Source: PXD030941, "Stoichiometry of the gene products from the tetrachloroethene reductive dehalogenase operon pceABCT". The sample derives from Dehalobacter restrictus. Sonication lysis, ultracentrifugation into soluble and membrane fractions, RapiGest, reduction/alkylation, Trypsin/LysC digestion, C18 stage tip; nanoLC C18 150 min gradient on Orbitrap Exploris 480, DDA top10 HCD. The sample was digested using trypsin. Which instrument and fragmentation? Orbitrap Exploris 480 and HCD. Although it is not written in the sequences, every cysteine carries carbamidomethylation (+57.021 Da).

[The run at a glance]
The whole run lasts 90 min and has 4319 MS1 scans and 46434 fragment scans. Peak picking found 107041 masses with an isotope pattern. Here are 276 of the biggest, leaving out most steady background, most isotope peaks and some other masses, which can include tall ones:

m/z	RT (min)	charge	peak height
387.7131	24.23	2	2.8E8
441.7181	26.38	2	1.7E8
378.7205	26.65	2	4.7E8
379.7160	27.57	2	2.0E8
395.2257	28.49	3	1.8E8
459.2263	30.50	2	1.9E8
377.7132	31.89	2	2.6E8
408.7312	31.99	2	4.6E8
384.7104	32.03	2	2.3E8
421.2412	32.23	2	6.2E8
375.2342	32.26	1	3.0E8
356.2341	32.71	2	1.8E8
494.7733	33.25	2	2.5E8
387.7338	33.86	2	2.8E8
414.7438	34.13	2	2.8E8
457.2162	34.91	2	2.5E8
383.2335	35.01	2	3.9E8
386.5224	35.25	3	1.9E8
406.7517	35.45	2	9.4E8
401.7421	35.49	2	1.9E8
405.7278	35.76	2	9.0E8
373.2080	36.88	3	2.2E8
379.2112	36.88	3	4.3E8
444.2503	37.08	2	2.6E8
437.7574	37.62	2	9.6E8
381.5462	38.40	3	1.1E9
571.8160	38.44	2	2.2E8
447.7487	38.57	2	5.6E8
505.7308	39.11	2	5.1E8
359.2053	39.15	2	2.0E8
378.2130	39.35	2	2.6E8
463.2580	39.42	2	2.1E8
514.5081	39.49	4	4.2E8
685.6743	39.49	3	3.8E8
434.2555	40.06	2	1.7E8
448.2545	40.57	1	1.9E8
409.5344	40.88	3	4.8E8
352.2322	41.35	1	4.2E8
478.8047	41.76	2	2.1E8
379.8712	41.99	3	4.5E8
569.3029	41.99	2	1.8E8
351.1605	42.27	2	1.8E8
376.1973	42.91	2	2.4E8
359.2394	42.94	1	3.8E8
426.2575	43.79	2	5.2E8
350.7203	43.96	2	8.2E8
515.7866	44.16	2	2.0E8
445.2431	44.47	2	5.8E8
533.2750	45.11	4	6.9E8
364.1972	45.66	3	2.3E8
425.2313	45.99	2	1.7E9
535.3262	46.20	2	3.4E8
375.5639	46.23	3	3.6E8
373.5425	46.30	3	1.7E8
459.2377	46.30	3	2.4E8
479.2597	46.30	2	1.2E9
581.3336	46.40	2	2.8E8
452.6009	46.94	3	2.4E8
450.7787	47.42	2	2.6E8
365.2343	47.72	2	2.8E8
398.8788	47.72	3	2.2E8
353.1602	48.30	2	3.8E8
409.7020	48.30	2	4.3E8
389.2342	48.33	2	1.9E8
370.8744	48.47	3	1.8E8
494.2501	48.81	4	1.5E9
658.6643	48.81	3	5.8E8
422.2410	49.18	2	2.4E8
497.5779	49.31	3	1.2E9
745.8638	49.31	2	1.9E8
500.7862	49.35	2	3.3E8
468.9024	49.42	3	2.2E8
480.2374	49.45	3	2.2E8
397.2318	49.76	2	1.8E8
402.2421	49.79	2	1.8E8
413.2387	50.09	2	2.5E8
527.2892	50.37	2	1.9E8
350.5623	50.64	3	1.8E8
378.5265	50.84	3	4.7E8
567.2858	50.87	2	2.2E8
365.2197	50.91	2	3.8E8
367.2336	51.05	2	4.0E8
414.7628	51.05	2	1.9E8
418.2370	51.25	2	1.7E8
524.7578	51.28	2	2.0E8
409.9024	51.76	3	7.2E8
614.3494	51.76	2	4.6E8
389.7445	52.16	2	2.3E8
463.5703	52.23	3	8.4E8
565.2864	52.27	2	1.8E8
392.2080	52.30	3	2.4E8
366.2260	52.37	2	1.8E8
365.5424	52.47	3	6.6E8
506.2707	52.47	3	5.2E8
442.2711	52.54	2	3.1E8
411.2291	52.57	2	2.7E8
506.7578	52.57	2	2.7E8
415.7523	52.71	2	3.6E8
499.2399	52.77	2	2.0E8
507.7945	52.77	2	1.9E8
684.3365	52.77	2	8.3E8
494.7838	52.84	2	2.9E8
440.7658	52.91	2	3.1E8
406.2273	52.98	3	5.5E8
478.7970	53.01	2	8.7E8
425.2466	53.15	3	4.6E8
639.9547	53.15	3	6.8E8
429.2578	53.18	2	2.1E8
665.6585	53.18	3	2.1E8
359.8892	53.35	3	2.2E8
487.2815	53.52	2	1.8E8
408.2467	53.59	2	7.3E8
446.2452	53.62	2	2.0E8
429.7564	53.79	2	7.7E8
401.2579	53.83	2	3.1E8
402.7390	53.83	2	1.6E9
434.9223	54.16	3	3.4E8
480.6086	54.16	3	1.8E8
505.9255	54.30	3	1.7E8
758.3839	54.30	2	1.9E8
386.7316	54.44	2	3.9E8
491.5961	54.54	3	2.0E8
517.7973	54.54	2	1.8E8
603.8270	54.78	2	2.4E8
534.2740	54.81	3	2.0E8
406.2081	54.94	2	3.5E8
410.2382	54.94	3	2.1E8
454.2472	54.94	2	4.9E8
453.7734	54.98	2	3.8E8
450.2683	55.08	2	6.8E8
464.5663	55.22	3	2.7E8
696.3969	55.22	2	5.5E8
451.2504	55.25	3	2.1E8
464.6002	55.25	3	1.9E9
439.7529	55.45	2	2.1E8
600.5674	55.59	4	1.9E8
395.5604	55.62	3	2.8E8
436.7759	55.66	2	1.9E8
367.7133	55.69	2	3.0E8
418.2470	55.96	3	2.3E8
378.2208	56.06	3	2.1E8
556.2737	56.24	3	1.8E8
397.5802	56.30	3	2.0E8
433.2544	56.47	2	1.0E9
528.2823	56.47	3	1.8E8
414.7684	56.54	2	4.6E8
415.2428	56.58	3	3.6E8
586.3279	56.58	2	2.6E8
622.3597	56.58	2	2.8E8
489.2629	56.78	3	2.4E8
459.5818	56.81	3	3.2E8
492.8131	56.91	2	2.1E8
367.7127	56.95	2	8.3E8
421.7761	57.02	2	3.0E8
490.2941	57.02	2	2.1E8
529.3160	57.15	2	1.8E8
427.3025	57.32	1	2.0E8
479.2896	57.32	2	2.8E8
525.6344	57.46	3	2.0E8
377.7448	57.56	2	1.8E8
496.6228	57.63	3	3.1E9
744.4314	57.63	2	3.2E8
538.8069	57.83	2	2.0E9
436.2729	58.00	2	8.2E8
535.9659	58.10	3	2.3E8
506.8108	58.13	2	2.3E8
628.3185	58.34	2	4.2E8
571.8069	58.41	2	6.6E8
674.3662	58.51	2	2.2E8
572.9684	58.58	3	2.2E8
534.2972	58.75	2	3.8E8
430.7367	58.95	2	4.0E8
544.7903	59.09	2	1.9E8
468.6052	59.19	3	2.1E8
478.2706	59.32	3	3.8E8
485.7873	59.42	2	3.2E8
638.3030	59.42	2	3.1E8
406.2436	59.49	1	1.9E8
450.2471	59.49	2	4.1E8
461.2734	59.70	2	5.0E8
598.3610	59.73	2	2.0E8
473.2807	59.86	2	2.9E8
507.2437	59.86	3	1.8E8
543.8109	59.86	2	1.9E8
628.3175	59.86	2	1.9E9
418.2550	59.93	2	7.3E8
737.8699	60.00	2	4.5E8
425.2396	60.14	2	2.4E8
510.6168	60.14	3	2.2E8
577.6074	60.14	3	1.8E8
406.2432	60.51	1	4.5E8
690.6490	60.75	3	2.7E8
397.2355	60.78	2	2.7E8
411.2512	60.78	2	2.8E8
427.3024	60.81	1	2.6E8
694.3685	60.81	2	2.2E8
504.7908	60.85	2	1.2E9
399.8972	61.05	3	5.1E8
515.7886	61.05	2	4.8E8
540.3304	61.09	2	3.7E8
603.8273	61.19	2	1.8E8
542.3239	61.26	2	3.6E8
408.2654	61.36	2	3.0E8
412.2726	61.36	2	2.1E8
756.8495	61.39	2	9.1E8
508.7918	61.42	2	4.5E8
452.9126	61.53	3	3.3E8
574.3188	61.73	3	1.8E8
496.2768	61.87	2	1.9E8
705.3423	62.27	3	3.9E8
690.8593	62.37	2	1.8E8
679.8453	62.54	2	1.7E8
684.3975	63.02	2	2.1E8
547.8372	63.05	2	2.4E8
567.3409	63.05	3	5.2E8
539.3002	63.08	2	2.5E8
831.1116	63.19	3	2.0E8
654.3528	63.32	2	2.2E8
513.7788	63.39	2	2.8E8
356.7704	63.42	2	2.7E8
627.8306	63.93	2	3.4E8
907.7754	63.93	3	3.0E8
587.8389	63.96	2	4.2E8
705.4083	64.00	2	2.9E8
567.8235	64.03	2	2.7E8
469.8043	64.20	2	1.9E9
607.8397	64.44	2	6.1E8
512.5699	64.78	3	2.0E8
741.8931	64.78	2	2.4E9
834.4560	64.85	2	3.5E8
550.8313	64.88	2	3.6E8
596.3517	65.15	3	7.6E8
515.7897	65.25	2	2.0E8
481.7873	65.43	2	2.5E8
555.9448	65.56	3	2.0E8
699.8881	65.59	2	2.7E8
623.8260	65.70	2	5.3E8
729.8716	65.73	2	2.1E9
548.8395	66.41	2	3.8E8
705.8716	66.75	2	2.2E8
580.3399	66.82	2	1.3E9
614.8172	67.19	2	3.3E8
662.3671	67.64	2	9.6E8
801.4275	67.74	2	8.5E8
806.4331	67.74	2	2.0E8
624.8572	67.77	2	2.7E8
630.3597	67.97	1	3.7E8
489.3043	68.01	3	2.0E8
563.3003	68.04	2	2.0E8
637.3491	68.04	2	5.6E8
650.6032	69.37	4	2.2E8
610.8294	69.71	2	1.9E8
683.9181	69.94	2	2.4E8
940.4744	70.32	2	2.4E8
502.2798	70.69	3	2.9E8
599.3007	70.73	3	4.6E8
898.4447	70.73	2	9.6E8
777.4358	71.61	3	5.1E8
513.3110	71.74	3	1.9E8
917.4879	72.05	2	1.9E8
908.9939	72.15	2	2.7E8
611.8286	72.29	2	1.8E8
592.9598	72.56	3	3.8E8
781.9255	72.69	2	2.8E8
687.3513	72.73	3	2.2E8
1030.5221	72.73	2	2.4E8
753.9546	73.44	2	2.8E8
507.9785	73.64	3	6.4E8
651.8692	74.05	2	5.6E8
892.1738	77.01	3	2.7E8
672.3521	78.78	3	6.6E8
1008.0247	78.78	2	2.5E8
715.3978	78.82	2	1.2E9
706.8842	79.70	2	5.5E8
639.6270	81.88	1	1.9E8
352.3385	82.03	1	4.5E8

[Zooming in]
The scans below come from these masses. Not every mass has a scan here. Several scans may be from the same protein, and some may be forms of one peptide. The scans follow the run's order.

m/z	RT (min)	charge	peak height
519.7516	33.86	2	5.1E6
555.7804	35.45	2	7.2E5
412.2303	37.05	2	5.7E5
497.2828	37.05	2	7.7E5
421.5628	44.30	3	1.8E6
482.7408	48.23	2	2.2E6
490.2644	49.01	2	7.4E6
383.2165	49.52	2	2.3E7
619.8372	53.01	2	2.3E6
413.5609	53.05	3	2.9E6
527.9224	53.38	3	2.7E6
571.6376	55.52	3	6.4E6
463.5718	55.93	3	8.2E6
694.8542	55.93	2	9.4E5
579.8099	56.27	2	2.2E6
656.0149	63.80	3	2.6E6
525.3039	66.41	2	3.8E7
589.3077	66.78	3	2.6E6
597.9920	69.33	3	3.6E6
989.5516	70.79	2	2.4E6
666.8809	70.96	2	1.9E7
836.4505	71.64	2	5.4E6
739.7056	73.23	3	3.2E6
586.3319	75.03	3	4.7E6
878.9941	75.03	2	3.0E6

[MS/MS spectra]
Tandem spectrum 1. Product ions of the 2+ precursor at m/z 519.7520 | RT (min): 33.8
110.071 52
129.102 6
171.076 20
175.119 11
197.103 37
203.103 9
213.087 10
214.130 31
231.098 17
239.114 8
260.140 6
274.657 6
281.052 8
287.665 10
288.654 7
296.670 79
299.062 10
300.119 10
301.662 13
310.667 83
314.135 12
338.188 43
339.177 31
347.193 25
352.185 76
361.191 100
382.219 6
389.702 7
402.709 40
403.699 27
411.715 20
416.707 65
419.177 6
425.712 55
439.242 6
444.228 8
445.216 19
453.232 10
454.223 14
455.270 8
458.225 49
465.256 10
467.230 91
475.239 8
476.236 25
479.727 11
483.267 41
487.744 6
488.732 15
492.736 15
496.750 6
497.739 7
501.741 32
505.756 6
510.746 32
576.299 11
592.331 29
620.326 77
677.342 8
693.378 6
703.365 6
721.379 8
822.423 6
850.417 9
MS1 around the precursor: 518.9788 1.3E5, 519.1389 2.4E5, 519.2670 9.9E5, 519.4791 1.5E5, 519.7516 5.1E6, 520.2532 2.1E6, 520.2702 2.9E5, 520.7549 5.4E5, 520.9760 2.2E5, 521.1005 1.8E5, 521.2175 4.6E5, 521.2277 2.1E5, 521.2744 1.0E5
Top hit: no reliable match

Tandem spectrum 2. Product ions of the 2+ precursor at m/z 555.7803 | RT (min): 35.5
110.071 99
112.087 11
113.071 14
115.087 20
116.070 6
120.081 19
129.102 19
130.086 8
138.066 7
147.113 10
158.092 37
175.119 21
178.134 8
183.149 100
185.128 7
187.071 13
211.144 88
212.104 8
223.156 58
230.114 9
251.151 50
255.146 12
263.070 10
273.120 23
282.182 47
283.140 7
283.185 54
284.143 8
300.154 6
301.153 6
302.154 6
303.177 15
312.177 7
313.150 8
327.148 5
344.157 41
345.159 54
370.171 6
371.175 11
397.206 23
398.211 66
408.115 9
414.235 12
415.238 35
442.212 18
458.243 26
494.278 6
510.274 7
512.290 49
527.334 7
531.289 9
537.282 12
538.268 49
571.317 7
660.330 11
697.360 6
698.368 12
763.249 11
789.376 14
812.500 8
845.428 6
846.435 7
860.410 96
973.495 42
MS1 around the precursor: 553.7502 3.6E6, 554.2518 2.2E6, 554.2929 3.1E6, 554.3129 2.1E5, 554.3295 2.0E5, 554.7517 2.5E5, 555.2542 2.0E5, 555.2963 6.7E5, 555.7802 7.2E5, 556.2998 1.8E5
Top hit: HLAEEVEQR (high, 99%)
From: 4-hydroxy-3-methylbut-2-en-1-yl diphosphate synthase (flavodoxin) (ispG, A0A857DG00)
Peaks accounted for: Imm-H = 110.071 | Imm-R-NH3 = 112.087 | y1-NH3 = 158.092 | y1 = 175.119 | a2 = 223.156 | b2 = 251.151 | y2 = 303.177 | y4 = 531.289 | y5 = 660.330 | y6 = 789.376 | y7 = 860.410 | y8 = 973.495

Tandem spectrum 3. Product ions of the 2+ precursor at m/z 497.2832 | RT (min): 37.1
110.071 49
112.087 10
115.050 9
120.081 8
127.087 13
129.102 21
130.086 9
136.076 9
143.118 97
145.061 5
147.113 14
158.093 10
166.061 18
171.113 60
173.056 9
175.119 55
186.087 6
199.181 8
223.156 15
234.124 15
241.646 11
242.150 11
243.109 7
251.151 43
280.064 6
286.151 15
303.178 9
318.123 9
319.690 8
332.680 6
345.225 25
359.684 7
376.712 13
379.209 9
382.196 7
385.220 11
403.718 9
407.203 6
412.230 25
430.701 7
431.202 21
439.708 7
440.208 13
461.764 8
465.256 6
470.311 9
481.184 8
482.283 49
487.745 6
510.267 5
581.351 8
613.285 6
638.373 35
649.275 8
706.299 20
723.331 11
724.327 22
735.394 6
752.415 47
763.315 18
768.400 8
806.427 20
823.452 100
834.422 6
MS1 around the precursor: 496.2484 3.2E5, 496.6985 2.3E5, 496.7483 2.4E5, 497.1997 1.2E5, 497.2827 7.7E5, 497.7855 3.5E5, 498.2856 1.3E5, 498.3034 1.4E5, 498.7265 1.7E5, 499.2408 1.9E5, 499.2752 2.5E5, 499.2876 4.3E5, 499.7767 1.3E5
Top hit: AVANGVHGLR (high, 99%)
From: 4-hydroxy-3-methylbut-2-en-1-yl diphosphate synthase (flavodoxin) (ispG, A0A857DG00)
Peaks accounted for: Imm-H = 110.071 | Imm-R-NH3 = 112.087 | a2 = 143.118 | y1-NH3 = 158.093 | b2 = 171.113 | y1 = 175.119 | internal-AN = 186.087 | b3 = 242.150 | internal-ANG = 243.109 | y6++ = 319.690 | y3 = 345.225 | y7++ = 376.712 | y8-NH3++ = 403.718 | y8++ = 412.230 | y9++ = 461.764 | y4-NH3 = 465.256 | y4 = 482.283 | y5 = 581.351 | y6 = 638.373 | y7-NH3 = 735.394 | y7 = 752.415 | y8-NH3 = 806.427 | y8 = 823.452

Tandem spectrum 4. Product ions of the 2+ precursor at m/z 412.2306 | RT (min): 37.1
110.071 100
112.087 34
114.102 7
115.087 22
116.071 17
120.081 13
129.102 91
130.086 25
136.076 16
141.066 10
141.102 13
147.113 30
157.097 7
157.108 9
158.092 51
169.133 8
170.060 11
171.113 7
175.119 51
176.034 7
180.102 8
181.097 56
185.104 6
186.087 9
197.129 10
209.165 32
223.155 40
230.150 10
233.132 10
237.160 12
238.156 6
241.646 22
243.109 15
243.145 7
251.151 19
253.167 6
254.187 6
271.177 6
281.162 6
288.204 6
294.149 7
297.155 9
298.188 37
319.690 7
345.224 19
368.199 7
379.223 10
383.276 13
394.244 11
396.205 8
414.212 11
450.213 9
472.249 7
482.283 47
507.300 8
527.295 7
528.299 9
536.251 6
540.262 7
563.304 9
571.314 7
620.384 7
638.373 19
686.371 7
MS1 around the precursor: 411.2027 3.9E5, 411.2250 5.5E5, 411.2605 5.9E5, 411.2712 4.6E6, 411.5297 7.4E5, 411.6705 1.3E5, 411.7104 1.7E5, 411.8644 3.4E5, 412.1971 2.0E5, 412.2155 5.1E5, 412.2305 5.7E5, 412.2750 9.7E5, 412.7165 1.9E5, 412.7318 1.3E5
Relative to scan 3, the neutral mass is about 170.11 Da lighter. The two peak together, so the shorter may have broken off the longer in the ion source. The peaks in common include that scan's y1, y3, y4, y6 and y6++.
Top hit: ANGVHGLR (high, 99%)
From: 4-hydroxy-3-methylbut-2-en-1-yl diphosphate synthase (flavodoxin) (ispG, A0A857DG00)
Peaks accounted for: Imm-H = 110.071 | Imm-R-NH3 = 112.087 | y1-H2O = 157.108 | a2 = 158.092 | y1 = 175.119 | b2 = 186.087 | y4-NH3++ = 233.132 | y4++ = 241.646 | b3 = 243.109 | y2-NH3 = 271.177 | y2 = 288.204 | y6++ = 319.690 | y3 = 345.224 | y7-NH3++ = 368.199 | y4 = 482.283 | y6 = 638.373

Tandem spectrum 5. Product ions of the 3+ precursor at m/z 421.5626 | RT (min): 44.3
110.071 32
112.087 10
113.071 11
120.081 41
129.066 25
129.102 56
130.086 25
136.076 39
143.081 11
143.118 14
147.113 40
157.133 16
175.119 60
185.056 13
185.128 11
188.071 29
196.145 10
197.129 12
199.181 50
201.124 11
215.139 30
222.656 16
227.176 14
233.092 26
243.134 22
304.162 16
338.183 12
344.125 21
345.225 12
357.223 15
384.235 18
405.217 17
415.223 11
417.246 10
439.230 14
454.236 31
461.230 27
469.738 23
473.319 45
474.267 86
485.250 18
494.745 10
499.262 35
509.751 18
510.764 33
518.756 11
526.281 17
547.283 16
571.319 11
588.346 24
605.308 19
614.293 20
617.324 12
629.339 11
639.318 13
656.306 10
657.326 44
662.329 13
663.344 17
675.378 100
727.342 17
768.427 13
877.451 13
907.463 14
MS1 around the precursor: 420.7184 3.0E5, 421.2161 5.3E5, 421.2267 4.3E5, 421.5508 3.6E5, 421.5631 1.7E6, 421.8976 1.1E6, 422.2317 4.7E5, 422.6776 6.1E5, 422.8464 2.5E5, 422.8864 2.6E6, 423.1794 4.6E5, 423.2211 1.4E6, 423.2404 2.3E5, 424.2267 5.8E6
Top hit: not identified

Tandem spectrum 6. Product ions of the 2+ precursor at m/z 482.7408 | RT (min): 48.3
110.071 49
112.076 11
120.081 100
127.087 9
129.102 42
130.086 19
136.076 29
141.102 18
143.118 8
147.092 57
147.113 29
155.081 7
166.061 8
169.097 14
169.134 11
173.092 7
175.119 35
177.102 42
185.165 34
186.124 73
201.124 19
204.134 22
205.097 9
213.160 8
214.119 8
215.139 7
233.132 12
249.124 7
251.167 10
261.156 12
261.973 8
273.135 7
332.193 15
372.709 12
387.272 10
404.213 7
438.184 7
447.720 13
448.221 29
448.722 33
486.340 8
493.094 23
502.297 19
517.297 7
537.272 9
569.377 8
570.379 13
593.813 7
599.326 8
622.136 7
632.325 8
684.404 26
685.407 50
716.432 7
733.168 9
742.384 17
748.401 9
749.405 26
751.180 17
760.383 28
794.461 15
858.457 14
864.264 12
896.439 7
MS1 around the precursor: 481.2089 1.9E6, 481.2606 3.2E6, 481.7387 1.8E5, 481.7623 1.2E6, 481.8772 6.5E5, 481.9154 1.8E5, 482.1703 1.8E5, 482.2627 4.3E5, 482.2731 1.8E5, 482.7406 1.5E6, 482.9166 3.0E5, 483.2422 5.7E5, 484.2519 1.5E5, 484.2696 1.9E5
Top hit: EADFGIAGGK (high, 99%)
From: 4-hydroxy-3-methylbut-2-en-1-yl diphosphate synthase (flavodoxin) (ispG, A0A857DG00)
Peaks accounted for: Imm-F = 120.081 | y1-H2O = 129.102 | y1-NH3 = 130.086 | y1 = 147.113 | a2 = 173.092 | y2-H2O = 186.124 | y2 = 204.134 | y3 = 261.156 | y4 = 332.193 | y6 = 502.297

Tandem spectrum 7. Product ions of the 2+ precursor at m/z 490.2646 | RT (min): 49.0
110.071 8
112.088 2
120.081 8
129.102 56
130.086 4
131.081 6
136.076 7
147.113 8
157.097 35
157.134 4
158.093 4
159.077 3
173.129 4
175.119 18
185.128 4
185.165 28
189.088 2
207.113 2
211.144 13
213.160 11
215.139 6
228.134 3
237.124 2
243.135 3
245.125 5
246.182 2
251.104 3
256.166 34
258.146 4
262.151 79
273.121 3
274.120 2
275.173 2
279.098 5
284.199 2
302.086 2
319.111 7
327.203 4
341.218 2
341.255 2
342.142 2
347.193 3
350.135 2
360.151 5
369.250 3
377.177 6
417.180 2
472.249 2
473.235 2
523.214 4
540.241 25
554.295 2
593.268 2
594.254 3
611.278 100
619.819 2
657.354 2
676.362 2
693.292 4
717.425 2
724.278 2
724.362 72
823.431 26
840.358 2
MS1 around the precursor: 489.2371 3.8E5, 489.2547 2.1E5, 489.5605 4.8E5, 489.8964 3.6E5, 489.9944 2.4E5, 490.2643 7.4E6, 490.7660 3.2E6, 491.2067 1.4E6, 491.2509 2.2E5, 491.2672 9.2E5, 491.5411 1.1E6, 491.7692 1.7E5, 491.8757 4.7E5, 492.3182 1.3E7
Top hit: GVVIAYDSR (high, 99%)
Peaks accounted for: Imm-R-NH3 = 112.088 | a2 = 129.102 | Imm-Y = 136.076 | b2 = 157.097 | internal-IA-CO = 157.134 | y1-NH3 = 158.093 | y1 = 175.119 | internal-IA = 185.128 | internal-VI-CO = 185.165 | internal-VI = 213.160 | y2-NH3 = 245.125 | internal-YD-CO = 251.104 | b3 = 256.166 | y2 = 262.151 | internal-YD = 279.098 | internal-VIA = 284.199 | a4 = 341.255 | internal-AYD = 350.135 | y3-NH3 = 360.151 | b4 = 369.250 | y3 = 377.177 | y4-NH3 = 523.214 | y4 = 540.241 | y5-H2O = 593.268 | y5-NH3 = 594.254 | y5 = 611.278 | y6 = 724.362 | y7 = 823.431

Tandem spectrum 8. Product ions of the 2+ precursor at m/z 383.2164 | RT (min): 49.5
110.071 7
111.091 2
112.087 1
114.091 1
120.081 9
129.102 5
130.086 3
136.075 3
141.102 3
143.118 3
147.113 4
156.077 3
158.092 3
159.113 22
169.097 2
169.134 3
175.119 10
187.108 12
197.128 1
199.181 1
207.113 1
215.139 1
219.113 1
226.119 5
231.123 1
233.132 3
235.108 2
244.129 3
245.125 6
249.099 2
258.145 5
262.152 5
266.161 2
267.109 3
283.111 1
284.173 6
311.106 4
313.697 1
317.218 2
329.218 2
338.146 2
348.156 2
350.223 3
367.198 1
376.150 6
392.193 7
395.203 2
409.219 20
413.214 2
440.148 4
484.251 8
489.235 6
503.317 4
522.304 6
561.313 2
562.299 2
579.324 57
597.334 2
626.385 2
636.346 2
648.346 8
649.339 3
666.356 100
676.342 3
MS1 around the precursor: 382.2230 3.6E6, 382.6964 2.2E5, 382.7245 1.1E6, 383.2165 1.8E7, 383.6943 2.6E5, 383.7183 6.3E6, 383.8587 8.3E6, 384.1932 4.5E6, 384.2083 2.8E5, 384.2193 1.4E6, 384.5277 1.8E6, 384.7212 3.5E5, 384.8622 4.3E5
Top hit: VSGLFSR (high, 99%)
From: Acetolactate synthase small subunit (ilvN, A0A857DJ95)
Peaks accounted for: Imm-R-NH3 = 112.087 | Imm-F = 120.081 | y1-NH3 = 158.092 | a2 = 159.113 | b2-H2O = 169.097 | y1 = 175.119 | b2 = 187.108 | internal-FS-CO = 207.113 | b3-H2O = 226.119 | internal-FS = 235.108 | b3 = 244.129 | y2-NH3 = 245.125 | internal-SGL = 258.145 | y2 = 262.152 | y3-NH3 = 392.193 | y3 = 409.219 | y4 = 522.304 | y5-H2O = 561.313 | y5-NH3 = 562.299 | y5 = 579.324 | y6-H2O = 648.346 | y6 = 666.356

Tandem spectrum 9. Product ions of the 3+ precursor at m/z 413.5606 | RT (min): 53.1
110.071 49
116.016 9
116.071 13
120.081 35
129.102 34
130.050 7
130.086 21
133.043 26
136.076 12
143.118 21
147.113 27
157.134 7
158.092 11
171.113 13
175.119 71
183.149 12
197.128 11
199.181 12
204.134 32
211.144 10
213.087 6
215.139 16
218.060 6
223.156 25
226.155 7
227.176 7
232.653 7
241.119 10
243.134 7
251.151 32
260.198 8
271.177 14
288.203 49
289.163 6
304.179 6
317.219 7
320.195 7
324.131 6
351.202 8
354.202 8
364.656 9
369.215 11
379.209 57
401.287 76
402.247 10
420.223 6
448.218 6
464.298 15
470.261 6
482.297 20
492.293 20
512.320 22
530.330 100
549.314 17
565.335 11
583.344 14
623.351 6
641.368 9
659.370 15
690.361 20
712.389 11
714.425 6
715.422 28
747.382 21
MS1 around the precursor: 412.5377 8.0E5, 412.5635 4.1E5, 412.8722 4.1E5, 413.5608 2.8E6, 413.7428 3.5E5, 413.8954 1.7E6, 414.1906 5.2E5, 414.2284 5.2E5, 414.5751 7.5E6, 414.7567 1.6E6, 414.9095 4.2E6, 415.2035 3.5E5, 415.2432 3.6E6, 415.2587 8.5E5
Top hit: HLAGIGCEIIR (high, 99%)
From: 4-hydroxy-3-methylbut-2-en-1-yl diphosphate synthase (flavodoxin) (ispG, A0A857DG00)
Peaks accounted for: Imm-H = 110.071 | Imm-C(cam) = 133.043 | internal-GI-CO = 143.118 | y1-NH3 = 158.092 | internal-GI = 171.113 | y1 = 175.119 | internal-II-CO = 199.181 | internal-EI-CO = 215.139 | internal-GC = 218.060 | a2 = 223.156 | internal-II = 227.176 | internal-EI = 243.134 | b2 = 251.151 | y2-NH3 = 271.177 | y2 = 288.203 | b3-H2O = 304.179 | b4 = 379.209 | y3 = 401.287 | a5 = 464.298 | b5 = 492.293 | y4-H2O = 512.320 | y4 = 530.330 | b6 = 549.314 | y5 = 690.361 | y6 = 747.382

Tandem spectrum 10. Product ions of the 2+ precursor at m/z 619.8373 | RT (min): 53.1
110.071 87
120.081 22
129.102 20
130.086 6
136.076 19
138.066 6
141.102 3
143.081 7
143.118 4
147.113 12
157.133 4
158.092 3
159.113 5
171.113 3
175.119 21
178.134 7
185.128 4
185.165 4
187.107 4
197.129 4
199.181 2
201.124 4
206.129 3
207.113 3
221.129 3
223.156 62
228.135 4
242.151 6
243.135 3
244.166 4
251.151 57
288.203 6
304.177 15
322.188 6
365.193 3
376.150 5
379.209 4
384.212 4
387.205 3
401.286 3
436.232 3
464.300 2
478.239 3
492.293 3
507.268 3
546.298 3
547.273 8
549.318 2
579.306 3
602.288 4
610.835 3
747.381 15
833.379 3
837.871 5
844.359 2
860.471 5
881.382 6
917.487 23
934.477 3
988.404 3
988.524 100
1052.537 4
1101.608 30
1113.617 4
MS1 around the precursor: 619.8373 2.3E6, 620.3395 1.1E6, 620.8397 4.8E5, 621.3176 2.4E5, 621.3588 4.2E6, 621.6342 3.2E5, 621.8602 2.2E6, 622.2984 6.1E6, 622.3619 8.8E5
Same neutral mass as scan 9, at another charge and at about the same time. The peaks in common include that scan's b2, b4, b5, b6, y1, y2, y3 and y6.
Top hit: HLAGIGCEIIR (high, 99%)
From: 4-hydroxy-3-methylbut-2-en-1-yl diphosphate synthase (flavodoxin) (ispG, A0A857DG00)
Peaks accounted for: Imm-H = 110.071 | internal-GI-CO = 143.118 | internal-LA-CO = 157.133 | y1-NH3 = 158.092 | internal-GI = 171.113 | y1 = 175.119 | internal-LA = 185.128 | a2 = 223.156 | internal-GIG = 228.135 | internal-LAG = 242.151 | internal-EI = 243.135 | b2 = 251.151 | y2 = 288.203 | b3-H2O = 304.177 | b3 = 322.188 | y6-H2O++ = 365.193 | b4 = 379.209 | y3 = 401.286 | a5 = 464.300 | b5 = 492.293 | b6 = 549.318 | parent-H2O++ = 610.835 | y6 = 747.381 | y7 = 860.471 | y8 = 917.487 | y9 = 988.524 | y10 = 1101.608

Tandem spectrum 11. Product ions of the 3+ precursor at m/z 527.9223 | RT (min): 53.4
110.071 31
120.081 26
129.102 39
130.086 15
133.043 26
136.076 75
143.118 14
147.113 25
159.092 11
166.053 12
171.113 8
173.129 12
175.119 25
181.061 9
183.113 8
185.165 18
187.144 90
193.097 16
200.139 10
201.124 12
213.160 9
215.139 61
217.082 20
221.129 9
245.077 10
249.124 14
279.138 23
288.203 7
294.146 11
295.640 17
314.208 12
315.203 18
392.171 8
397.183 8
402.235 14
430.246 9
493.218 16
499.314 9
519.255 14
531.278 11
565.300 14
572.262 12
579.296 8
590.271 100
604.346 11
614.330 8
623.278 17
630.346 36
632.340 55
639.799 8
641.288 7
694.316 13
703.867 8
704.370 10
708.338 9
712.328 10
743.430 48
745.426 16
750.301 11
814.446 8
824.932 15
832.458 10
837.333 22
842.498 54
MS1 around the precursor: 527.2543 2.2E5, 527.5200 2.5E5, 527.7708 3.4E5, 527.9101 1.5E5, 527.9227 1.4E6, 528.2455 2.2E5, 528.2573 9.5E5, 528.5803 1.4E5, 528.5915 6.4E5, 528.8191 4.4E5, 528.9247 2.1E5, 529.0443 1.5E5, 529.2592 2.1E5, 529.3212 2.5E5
Top hit: KGGFELISCPTCGR (high, 99%)
From: 4-hydroxy-3-methylbut-2-en-1-yl diphosphate synthase (flavodoxin) (ispG, A0A857DG00)
Peaks accounted for: Imm-F = 120.081 | Imm-C(cam) = 133.043 | y1 = 175.119 | y5++ = 295.640 | y3 = 392.171 | y4 = 493.218 | b5 = 519.255 | y5-H2O = 572.262 | y5 = 590.271 | a6 = 604.346 | b6-H2O = 614.330 | b6 = 632.340 | b7 = 745.426 | y6 = 750.301 | b8-H2O = 814.446 | b8 = 832.458 | y7 = 837.333
Likely also present: TLVIVESPAK (2+, m/z 528.82): y1 = 147.113 | b2 = 215.139 | b3 = 314.208 | y3 = 315.203 | y4 = 402.235 | y5 = 531.278 | y6 = 630.346 | y7 = 743.430 | y8 = 842.498

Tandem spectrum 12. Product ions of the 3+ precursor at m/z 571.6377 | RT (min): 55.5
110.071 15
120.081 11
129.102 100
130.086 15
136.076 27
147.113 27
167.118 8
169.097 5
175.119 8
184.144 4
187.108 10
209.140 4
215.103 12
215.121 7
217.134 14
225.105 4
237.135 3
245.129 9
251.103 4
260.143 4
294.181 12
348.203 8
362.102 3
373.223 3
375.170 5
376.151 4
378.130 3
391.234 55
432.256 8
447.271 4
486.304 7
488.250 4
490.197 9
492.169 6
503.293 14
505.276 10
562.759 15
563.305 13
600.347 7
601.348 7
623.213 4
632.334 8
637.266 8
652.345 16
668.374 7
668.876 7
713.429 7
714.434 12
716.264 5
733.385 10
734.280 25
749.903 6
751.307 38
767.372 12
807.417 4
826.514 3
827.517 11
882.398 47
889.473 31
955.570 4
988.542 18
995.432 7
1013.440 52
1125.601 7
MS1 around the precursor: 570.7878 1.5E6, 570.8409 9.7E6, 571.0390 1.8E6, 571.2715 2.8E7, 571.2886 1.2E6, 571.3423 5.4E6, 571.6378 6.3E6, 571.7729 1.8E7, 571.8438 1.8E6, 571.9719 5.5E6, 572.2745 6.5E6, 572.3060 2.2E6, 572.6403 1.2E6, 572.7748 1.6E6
Top hit: VDYPLHVGVTEAGTVR (high, 99%)
From: 4-hydroxy-3-methylbut-2-en-1-yl diphosphate synthase (flavodoxin) (ispG, A0A857DG00)
Peaks accounted for: Imm-H = 110.071 | Imm-Y = 136.076 | y1 = 175.119 | a2 = 187.108 | b2 = 215.103 | internal-PLH = 348.203 | internal-DYP = 376.151 | y4 = 432.256 | internal-PLHV = 447.271 | y5 = 503.293 | y11++ = 563.305 | y6 = 632.334 | y13++ = 668.374 | y13++ isotope = 668.876 | y7 = 733.385 | y14++ = 749.903 | y15++ = 807.417 | y9 = 889.473 | y10 = 988.542 | y11 = 1125.601
Likely also present: VSQLLNPTLR (2+, m/z 570.84): y4 = 486.304 | y5 = 600.347 | y6 = 713.429 | y7 = 826.514

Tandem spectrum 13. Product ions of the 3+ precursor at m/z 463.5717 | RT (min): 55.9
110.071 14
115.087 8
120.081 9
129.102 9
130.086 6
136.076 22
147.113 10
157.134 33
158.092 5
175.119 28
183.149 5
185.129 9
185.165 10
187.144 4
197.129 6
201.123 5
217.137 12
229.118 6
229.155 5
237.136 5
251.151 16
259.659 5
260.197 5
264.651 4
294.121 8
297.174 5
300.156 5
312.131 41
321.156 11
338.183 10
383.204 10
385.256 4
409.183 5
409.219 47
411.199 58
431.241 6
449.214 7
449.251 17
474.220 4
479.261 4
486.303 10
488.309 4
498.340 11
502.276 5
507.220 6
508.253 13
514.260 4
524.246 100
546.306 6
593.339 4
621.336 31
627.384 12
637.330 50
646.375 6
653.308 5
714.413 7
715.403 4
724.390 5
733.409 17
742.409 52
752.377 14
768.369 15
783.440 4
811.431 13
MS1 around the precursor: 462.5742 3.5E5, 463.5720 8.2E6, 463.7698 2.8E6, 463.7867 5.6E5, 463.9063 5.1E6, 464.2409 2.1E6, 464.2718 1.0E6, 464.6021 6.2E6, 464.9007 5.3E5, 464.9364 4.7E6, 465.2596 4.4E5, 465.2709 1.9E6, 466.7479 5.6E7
Top hit: SSHVPLMIDAYR (high, 99%)
From: 4-hydroxy-3-methylbut-2-en-1-yl diphosphate synthase (flavodoxin) (ispG, A0A857DG00)
Peaks accounted for: Imm-H = 110.071 | Imm-Y = 136.076 | y1-NH3 = 158.092 | y1 = 175.119 | internal-VP = 197.129 | internal-ID-CO = 201.123 | internal-ID = 229.118 | internal-HV = 237.136 | b3-H2O = 294.121 | internal-IDA = 300.156 | b3 = 312.131 | y2-NH3 = 321.156 | y2 = 338.183 | a4 = 383.204 | y3 = 409.219 | b4 = 411.199 | y4-NH3 = 507.220 | b5 = 508.253 | y4 = 524.246 | a6 = 593.339 | b6 = 621.336 | y5 = 637.330 | b7 = 752.377 | y6 = 768.369

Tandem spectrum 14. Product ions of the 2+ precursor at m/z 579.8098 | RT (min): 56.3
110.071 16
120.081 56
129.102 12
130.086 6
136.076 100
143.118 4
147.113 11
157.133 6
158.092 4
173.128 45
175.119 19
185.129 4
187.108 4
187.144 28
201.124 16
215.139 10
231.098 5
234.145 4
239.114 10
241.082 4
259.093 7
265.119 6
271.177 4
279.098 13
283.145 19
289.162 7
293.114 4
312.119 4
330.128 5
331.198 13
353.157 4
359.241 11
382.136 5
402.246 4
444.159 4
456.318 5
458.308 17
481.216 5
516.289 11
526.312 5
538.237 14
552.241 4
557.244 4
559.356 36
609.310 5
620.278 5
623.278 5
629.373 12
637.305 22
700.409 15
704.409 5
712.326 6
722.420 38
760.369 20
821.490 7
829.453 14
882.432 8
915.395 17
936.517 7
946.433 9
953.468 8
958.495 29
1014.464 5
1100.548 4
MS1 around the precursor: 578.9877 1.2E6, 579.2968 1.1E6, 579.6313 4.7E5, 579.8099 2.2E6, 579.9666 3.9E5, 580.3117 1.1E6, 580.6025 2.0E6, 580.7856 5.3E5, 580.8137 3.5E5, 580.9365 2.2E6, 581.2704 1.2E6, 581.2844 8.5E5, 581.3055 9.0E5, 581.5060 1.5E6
Top hit: SIEEALNIGGR (high, 99%)
From: Iron-sulfur cluster assembly scaffold protein (GQ588_02980, A0A857DHI0)
Peaks accounted for: y1-NH3 = 158.092 | a2 = 173.128 | y1 = 175.119 | b2 = 201.124 | y3 = 289.162 | internal-EEA-H2O = 312.119 | internal-EEA = 330.128 | y4 = 402.246 | y5 = 516.289 | y6 = 629.373 | y7 = 700.409 | y8 = 829.453 | y9 = 958.495
Likely also present: FYEEAFAGLHEDPSK (3+, m/z 580.60): y1 = 147.113 | y2 = 234.145 | y3 = 331.198 | y6 = 712.326 | y8 = 882.432 | y9 = 953.468

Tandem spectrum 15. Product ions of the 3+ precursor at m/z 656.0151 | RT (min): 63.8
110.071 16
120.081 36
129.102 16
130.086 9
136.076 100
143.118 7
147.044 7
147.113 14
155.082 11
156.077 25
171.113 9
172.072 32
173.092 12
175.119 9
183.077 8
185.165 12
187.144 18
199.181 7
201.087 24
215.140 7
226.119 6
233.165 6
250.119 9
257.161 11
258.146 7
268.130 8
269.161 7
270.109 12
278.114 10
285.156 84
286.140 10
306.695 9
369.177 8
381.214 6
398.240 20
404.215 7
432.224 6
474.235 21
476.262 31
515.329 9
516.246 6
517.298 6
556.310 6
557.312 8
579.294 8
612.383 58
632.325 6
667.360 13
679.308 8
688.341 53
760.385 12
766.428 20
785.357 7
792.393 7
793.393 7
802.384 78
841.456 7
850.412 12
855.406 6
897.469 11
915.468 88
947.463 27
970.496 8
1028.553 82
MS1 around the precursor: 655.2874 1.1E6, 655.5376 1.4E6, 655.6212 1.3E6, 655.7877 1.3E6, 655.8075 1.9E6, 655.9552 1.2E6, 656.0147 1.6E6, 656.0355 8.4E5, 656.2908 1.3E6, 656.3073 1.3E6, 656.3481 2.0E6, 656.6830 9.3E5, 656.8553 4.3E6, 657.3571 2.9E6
Top hit: MLHTLAVMVENDPGVLAR (fairly high, 90%)
From: Acetolactate synthase small subunit (ilvN, A0A857DJ95)
Peaks accounted for: Imm-H = 110.071 | y1 = 175.119 | y6++ = 306.695 | y5 = 515.329 | y6 = 612.383 | b6 = 667.360 | b7 = 766.428 | y8 = 841.456 | b8 = 897.469 | y9 = 970.496
Likely also present: NGLLINPDFGPR (2+, m/z 656.86): b2 = 172.072 | b3 = 285.156 | b4 = 398.240 | y4 = 476.262 | y6 = 688.341 | y7 = 802.384 | y8 = 915.468 | y9 = 1028.553

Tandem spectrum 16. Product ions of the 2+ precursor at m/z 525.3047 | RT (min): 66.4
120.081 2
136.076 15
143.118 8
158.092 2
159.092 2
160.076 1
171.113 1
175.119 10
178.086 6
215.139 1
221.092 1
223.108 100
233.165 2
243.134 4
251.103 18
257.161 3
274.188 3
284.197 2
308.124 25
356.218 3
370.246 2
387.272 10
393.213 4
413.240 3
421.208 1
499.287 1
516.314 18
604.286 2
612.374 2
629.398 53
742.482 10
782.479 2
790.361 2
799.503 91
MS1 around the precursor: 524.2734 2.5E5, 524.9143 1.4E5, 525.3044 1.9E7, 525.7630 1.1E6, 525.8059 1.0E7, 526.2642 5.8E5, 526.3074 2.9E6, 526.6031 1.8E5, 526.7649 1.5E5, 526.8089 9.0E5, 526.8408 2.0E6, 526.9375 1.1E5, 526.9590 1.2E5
Top hit: SYGILELVR (high, 99%)
From: Acetolactate synthase small subunit (ilvN, A0A857DJ95)
Peaks accounted for: Imm-Y = 136.076 | internal-GI-CO = 143.118 | y1-NH3 = 158.092 | internal-GI = 171.113 | y1 = 175.119 | internal-LE-CO = 215.139 | internal-YG = 221.092 | a2 = 223.108 | internal-LE = 243.134 | b2 = 251.103 | y2-NH3 = 257.161 | y2 = 274.188 | internal-GIL = 284.197 | b3 = 308.124 | internal-ILE = 356.218 | y3-NH3 = 370.246 | y3 = 387.272 | a4 = 393.213 | internal-GILE = 413.240 | b4 = 421.208 | y4-NH3 = 499.287 | y4 = 516.314 | y5-NH3 = 612.374 | y5 = 629.398 | y6 = 742.482 | y7-NH3 = 782.479 | y7 = 799.503

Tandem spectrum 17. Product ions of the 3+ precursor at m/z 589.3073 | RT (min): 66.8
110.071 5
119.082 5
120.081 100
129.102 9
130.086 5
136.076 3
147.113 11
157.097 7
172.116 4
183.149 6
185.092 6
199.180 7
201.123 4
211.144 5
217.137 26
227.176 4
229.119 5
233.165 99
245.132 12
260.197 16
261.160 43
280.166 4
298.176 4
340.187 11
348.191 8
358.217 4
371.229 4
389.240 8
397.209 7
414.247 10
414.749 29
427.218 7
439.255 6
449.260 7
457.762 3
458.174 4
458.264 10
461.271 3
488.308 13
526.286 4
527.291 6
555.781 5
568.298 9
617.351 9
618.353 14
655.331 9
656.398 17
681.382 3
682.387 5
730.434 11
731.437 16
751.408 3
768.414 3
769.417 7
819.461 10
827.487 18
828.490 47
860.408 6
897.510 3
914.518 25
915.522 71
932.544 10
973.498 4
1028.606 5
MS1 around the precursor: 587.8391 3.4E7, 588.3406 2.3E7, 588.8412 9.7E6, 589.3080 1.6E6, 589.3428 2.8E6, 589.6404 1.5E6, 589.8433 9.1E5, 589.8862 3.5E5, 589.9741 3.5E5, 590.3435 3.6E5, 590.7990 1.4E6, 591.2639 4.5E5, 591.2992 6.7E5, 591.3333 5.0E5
Top hit: TQVDLVHLAEEVEQR (low, 60%); or something else (low, 40%)
From: 4-hydroxy-3-methylbut-2-en-1-yl diphosphate synthase (flavodoxin) (ispG, A0A857DG00), if the peptide is right
Peaks accounted for: Imm-H = 110.071 | b7++ = 397.209 | y9++ = 555.781 | y7 = 860.408 | y8 = 973.498
Likely also present: FLSPLEVELK (2+, m/z 587.84): y1 = 147.113 | y2 = 260.197 | b2 = 261.160 | b3 = 348.191 | y3 = 389.240 | y4 = 488.308 | y5 = 617.351 | y6 = 730.434 | y7 = 827.487 | y8 = 914.518

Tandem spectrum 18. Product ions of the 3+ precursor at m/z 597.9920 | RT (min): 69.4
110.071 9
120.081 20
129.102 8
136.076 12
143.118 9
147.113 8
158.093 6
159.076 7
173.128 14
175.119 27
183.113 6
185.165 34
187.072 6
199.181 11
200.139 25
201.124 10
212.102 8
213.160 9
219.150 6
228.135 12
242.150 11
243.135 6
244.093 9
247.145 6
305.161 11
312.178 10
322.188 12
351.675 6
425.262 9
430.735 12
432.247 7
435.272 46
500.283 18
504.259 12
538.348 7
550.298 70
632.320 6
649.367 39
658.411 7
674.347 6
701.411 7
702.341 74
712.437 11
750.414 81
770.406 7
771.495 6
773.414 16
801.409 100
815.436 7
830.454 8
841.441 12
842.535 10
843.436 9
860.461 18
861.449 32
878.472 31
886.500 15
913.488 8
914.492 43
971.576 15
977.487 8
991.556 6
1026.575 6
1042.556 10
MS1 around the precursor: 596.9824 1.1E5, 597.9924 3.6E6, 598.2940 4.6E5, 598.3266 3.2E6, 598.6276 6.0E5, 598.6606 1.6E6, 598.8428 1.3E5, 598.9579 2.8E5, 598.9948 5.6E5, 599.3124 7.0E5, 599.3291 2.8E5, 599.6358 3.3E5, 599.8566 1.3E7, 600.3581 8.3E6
Top hit: SDTRLEVLQTVDIFR (high, 99%)
From: Acetolactate synthase small subunit (ilvN, A0A857DJ95)
Peaks accounted for: Imm-F = 120.081 | y1-NH3 = 158.093 | internal-TV-CO = 173.128 | y1 = 175.119 | internal-TV-H2O = 183.113 | internal-TV = 201.124 | internal-LQ = 242.150 | internal-LE = 243.135 | y2-NH3 = 305.161 | y2 = 322.188 | b6++ = 351.675 | y7-H2O++ = 430.735 | y3 = 435.272 | internal-TRLE = 500.283 | y4 = 550.298 | y5 = 649.367 | a6 = 674.347 | b6 = 702.341 | y6 = 750.414 | a7 = 773.414 | b7 = 801.409 | y7-H2O = 860.461 | y7-NH3 = 861.449 | y7 = 878.472 | a8 = 886.500 | b8 = 914.492 | y8 = 991.556 | b9 = 1042.556
Likely also present: IVDDMELM(ox)EYLIHR (3+, m/z 598.29): b2 = 213.160 | y2 = 312.178 | y3 = 425.262 | y4 = 538.348 | y5 = 701.411 | y6 = 830.454 | y7 = 977.487

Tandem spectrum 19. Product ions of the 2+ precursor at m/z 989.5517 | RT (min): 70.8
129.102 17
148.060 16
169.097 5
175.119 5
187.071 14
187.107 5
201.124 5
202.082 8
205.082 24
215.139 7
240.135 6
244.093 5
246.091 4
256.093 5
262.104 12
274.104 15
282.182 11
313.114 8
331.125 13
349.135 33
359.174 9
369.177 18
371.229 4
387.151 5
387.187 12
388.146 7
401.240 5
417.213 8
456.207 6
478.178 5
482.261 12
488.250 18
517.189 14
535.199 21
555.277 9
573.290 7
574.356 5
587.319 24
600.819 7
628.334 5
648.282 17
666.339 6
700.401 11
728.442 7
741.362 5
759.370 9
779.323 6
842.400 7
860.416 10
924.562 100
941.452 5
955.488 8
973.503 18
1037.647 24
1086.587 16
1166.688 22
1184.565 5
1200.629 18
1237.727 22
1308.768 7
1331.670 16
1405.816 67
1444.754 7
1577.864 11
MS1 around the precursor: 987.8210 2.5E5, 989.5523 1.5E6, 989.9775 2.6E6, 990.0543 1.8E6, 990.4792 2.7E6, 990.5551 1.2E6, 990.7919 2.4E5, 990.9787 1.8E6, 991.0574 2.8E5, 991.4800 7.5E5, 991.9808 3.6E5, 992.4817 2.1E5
Top hit: VSLTGDPAAEIPVAQQILR (high, 99%)
From: 4-hydroxy-3-methylbut-2-en-1-yl diphosphate synthase (flavodoxin) (ispG, A0A857DG00)
Peaks accounted for: b2-H2O = 169.097 | y1 = 175.119 | b2 = 187.107 | internal-PAA = 240.135 | internal-TGD-H2O = 256.093 | internal-TGD = 274.104 | b3-H2O = 282.182 | internal-PAAE = 369.177 | internal-LTGD = 387.187 | b4 = 401.240 | internal-PAAEI = 482.261 | b6-H2O = 555.277 | b6 = 573.290 | y6 = 728.442 | y8 = 924.562 | b10 = 941.452 | y9 = 1037.647 | y10 = 1166.688 | y11 = 1237.727 | y12 = 1308.768 | y13 = 1405.816 | y15 = 1577.864
Likely also present: IKEEQMTLLNMLGESGGE (2+, m/z 989.98): y1 = 148.060 | y2 = 205.082 | y3 = 262.104 | y4 = 349.135 | b3 = 371.229 | y5 = 478.178 | y6 = 535.199 | b5 = 628.334 | y7 = 648.282 | b6 = 759.370 | y8 = 779.323 | b7 = 860.416 | b8 = 973.503 | b9 = 1086.587 | b10 = 1200.629 | b11 = 1331.670 | b12 = 1444.754

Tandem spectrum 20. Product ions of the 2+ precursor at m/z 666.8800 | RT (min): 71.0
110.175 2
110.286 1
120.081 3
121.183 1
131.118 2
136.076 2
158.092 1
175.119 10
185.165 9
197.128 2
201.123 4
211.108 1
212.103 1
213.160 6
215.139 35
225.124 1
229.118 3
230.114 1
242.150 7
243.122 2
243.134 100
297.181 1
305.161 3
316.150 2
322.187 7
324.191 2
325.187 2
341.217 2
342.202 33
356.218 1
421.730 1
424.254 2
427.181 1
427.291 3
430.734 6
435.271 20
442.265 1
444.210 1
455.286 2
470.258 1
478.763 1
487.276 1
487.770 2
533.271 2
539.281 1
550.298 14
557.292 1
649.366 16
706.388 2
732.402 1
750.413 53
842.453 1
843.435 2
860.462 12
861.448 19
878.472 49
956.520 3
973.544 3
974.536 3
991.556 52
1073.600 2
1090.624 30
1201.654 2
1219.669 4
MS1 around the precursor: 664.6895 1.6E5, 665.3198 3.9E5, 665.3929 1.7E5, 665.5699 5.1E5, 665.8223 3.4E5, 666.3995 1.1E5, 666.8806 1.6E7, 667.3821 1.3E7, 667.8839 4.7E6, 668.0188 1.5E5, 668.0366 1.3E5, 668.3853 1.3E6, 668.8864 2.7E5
Against scan 18, this peptide measures about 459.21 Da lighter. Shared peaks include scan 18's y1, y2, y3, y4, y5, y6, y7 and y8. Moved by the same mass: scan 18's b6 to 243.134 (b2 here), b7 to 342.202 (b3 here), b8 to 455.286 (b4 here).
Top hit: LEVLQTVDIFR (high, 99%)
From: Acetolactate synthase small subunit (ilvN, A0A857DJ95)
Peaks accounted for: Imm-F = 120.081 | y1-NH3 = 158.092 | y1 = 175.119 | internal-VL-CO = 185.165 | internal-TV = 201.123 | internal-EV-H2O = 211.108 | internal-QT-H2O = 212.103 | internal-VL = 213.160 | a2 = 215.139 | b2-H2O = 225.124 | internal-EV = 229.118 | internal-QT = 230.114 | internal-LQ = 242.150 | b2 = 243.134 | y2-NH3 = 305.161 | internal-TVD = 316.150 | y2 = 322.187 | b3-H2O = 324.191 | y5++ = 325.187 | internal-VLQ = 341.217 | b3 = 342.202 | a4 = 427.291 | y7-H2O++ = 430.734 | y3 = 435.271 | internal-VLQT = 442.265 | internal-QTVD = 444.210 | b4 = 455.286 | internal-EVLQ = 470.258 | y8-H2O++ = 487.276 | y8-NH3++ = 487.770 | y4-NH3 = 533.271 | y4 = 550.298 | y5 = 649.366 | y6-H2O = 732.402 | y6 = 750.413 | y7-H2O = 860.462 | y7-NH3 = 861.448 | y7 = 878.472 | y8-H2O = 973.544 | y8-NH3 = 974.536 | y8 = 991.556 | y9-NH3 = 1073.600 | y9 = 1090.624 | y10-H2O = 1201.654 | y10 = 1219.669

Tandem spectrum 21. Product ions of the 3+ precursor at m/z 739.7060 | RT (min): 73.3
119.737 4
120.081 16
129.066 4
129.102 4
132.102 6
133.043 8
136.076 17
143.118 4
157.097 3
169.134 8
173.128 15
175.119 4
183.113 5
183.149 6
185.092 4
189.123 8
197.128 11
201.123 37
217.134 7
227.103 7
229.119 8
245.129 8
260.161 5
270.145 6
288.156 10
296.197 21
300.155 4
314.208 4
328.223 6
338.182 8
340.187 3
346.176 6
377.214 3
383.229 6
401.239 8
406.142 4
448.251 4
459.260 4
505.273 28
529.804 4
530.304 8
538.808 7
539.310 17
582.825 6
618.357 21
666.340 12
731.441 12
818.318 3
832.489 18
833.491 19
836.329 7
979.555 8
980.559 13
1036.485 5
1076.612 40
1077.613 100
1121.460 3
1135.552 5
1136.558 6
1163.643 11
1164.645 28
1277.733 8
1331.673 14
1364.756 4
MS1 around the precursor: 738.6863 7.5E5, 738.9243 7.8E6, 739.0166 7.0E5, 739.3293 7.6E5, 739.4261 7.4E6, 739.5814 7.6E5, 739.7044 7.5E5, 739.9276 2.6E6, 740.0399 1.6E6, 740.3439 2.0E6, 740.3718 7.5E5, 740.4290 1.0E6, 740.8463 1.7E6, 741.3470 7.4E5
Top hit: DICSLSPIPVVADIHFDYR (fairly high, 90%)
From: 4-hydroxy-3-methylbut-2-en-1-yl diphosphate synthase (flavodoxin) (ispG, A0A857DG00)
Peaks accounted for: Imm-F = 120.081 | Imm-C(cam) = 133.043 | Imm-Y = 136.076 | y1 = 175.119 | a2 = 201.123 | b2 = 229.119 | y2 = 338.182 | y11++ = 666.340 | y8 = 1036.485 | y9 = 1135.552 | y9 isotope = 1136.558 | y11 = 1331.673

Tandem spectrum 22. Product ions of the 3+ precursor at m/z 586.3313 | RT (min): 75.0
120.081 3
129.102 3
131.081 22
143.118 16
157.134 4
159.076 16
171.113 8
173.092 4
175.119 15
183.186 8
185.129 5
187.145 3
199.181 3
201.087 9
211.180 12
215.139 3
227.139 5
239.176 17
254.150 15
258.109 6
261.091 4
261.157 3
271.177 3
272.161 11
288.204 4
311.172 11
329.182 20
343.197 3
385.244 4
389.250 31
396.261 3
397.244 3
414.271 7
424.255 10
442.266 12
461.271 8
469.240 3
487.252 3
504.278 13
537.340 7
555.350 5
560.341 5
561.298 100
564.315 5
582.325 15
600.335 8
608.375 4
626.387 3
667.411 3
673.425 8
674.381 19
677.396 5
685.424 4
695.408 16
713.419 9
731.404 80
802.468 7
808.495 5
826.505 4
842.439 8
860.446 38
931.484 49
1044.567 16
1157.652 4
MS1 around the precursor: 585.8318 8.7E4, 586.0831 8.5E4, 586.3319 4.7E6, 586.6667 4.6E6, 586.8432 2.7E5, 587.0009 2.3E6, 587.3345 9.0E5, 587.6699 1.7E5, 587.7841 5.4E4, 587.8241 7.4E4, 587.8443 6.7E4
Top hit: SAIGIGTLLAEGIGDTIR (high, 99%)
From: 4-hydroxy-3-methylbut-2-en-1-yl diphosphate synthase (flavodoxin) (ispG, A0A857DG00)
Peaks accounted for: a2 = 131.081 | internal-IG-CO = 143.118 | internal-AI-CO = 157.134 | b2 = 159.076 | internal-IG = 171.113 | internal-AE-CO = 173.092 | y1 = 175.119 | internal-AI = 185.129 | internal-TL-CO = 187.145 | internal-AE = 201.087 | internal-TL = 215.139 | b3-H2O = 254.150 | internal-AEG = 258.109 | y2-NH3 = 271.177 | b3 = 272.161 | y2 = 288.204 | b4-H2O = 311.172 | b4 = 329.182 | internal-IGTL = 385.244 | y3 = 389.250 | a5 = 414.271 | b5-H2O = 424.255 | b5 = 442.266 | y4-NH3 = 487.252 | y4 = 504.278 | y5 = 561.298 | b7-H2O = 582.325 | b7 = 600.335 | y6 = 674.381 | a8 = 685.424 | b8-H2O = 695.408 | b8 = 713.419 | y7 = 731.404 | b9-H2O = 808.495 | b9 = 826.505 | y8-H2O = 842.439 | y8 = 860.446 | y9 = 931.484 | y10 = 1044.567 | y11 = 1157.652

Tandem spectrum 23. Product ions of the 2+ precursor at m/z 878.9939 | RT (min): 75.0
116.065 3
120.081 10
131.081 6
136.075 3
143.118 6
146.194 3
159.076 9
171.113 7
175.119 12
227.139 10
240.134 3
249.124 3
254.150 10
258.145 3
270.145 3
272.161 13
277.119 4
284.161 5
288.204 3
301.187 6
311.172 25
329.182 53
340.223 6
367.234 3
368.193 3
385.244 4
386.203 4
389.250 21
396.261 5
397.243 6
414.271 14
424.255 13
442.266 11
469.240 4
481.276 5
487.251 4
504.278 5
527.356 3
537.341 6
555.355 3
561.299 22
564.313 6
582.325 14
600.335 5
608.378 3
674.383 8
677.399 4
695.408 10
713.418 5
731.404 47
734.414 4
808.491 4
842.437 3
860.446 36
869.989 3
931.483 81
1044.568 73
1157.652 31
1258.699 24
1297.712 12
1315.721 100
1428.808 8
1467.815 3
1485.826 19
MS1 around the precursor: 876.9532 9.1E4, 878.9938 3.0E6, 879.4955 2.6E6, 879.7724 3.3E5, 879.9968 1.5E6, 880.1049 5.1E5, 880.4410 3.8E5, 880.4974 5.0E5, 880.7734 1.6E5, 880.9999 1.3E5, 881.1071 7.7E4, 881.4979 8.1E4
Same neutral mass as scan 22, in a different charge state and at about the same time. Shared peaks include scan 22's y4, y5, y6, y7, y8, y9, y10 and y11.
Top hit: SAIGIGTLLAEGIGDTIR (high, 99%)
From: 4-hydroxy-3-methylbut-2-en-1-yl diphosphate synthase (flavodoxin) (ispG, A0A857DG00)
Peaks accounted for: a2 = 131.081 | internal-IG-CO = 143.118 | b2 = 159.076 | internal-IG = 171.113 | y1 = 175.119 | b3-H2O = 254.150 | b3 = 272.161 | y2 = 288.204 | a4 = 301.187 | b4-H2O = 311.172 | b4 = 329.182 | internal-IGTL = 385.244 | y3 = 389.250 | a5 = 414.271 | b5-H2O = 424.255 | b5 = 442.266 | b6-H2O = 481.276 | y4-NH3 = 487.251 | y4 = 504.278 | y5 = 561.299 | b7-H2O = 582.325 | b7 = 600.335 | y6 = 674.383 | b8-H2O = 695.408 | b8 = 713.418 | y7 = 731.404 | y15-H2O++ = 734.414 | b9-H2O = 808.491 | y8-H2O = 842.437 | y8 = 860.446 | parent-H2O++ = 869.989 | y9 = 931.483 | y10 = 1044.568 | y11 = 1157.652 | y12 = 1258.699 | y13-H2O = 1297.712 | y13 = 1315.721 | y14 = 1428.808 | y15-H2O = 1467.815 | y15 = 1485.826

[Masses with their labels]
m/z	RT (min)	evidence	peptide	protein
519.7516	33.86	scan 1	not assigned	-
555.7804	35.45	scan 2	HLAEEVEQR	ispG
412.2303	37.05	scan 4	ANGVHGLR	ispG
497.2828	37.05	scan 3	AVANGVHGLR	ispG
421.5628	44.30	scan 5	not assigned	-
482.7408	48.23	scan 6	EADFGIAGGK	ispG
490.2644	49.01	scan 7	GVVIAYDSR	-
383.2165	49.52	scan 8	VSGLFSR	ilvN
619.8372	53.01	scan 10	HLAGIGCEIIR	ispG
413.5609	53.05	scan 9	HLAGIGCEIIR	ispG
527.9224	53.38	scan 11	KGGFELISCPTCGR	ispG
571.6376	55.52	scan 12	VDYPLHVGVTEAGTVR	ispG
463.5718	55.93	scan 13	SSHVPLMIDAYR	ispG
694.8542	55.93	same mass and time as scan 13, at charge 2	SSHVPLMIDAYR	ispG
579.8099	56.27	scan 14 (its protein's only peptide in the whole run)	SIEEALNIGGR	Iron-sulfur cluster assembly scaffold protein (A0A857DHI0) (rests on one peptide)
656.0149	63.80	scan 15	MLHTLAVMVENDPGVLAR	ilvN
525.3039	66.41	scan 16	SYGILELVR	ilvN
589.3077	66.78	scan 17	TQVDLVHLAEEVEQR (uncertain)	ispG, if the peptide is right
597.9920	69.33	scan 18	SDTRLEVLQTVDIFR	ilvN
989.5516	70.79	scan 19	VSLTGDPAAEIPVAQQILR	ispG
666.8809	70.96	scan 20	LEVLQTVDIFR	ilvN
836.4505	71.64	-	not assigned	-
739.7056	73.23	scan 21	DICSLSPIPVVADIHFDYR	ispG
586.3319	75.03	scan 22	SAIGIGTLLAEGIGDTIR	ispG
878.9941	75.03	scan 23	SAIGIGTLLAEGIGDTIR	ispG

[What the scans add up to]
- Scans 2, 3, 4, 6, 9, 10, 11, 12, 13, 19, 21, 22 and 23: 11 peptides of 4-hydroxy-3-methylbut-2-en-1-yl diphosphate synthase (flavodoxin) (ispG, A0A857DG00). These scans cover residues 44-54, 68-86, 91-100, 176-187, 193-208, 214-250, 256-269, 276-284 and 312-321 of its 359 residues. Scan 17 may belong here too.
- Scans 8, 15, 16, 18 and 20: 5 peptides of Acetolactate synthase small subunit (ilvN, A0A857DJ95). These scans cover residues 1-25, 95-109 and 140-148 of its 159 residues.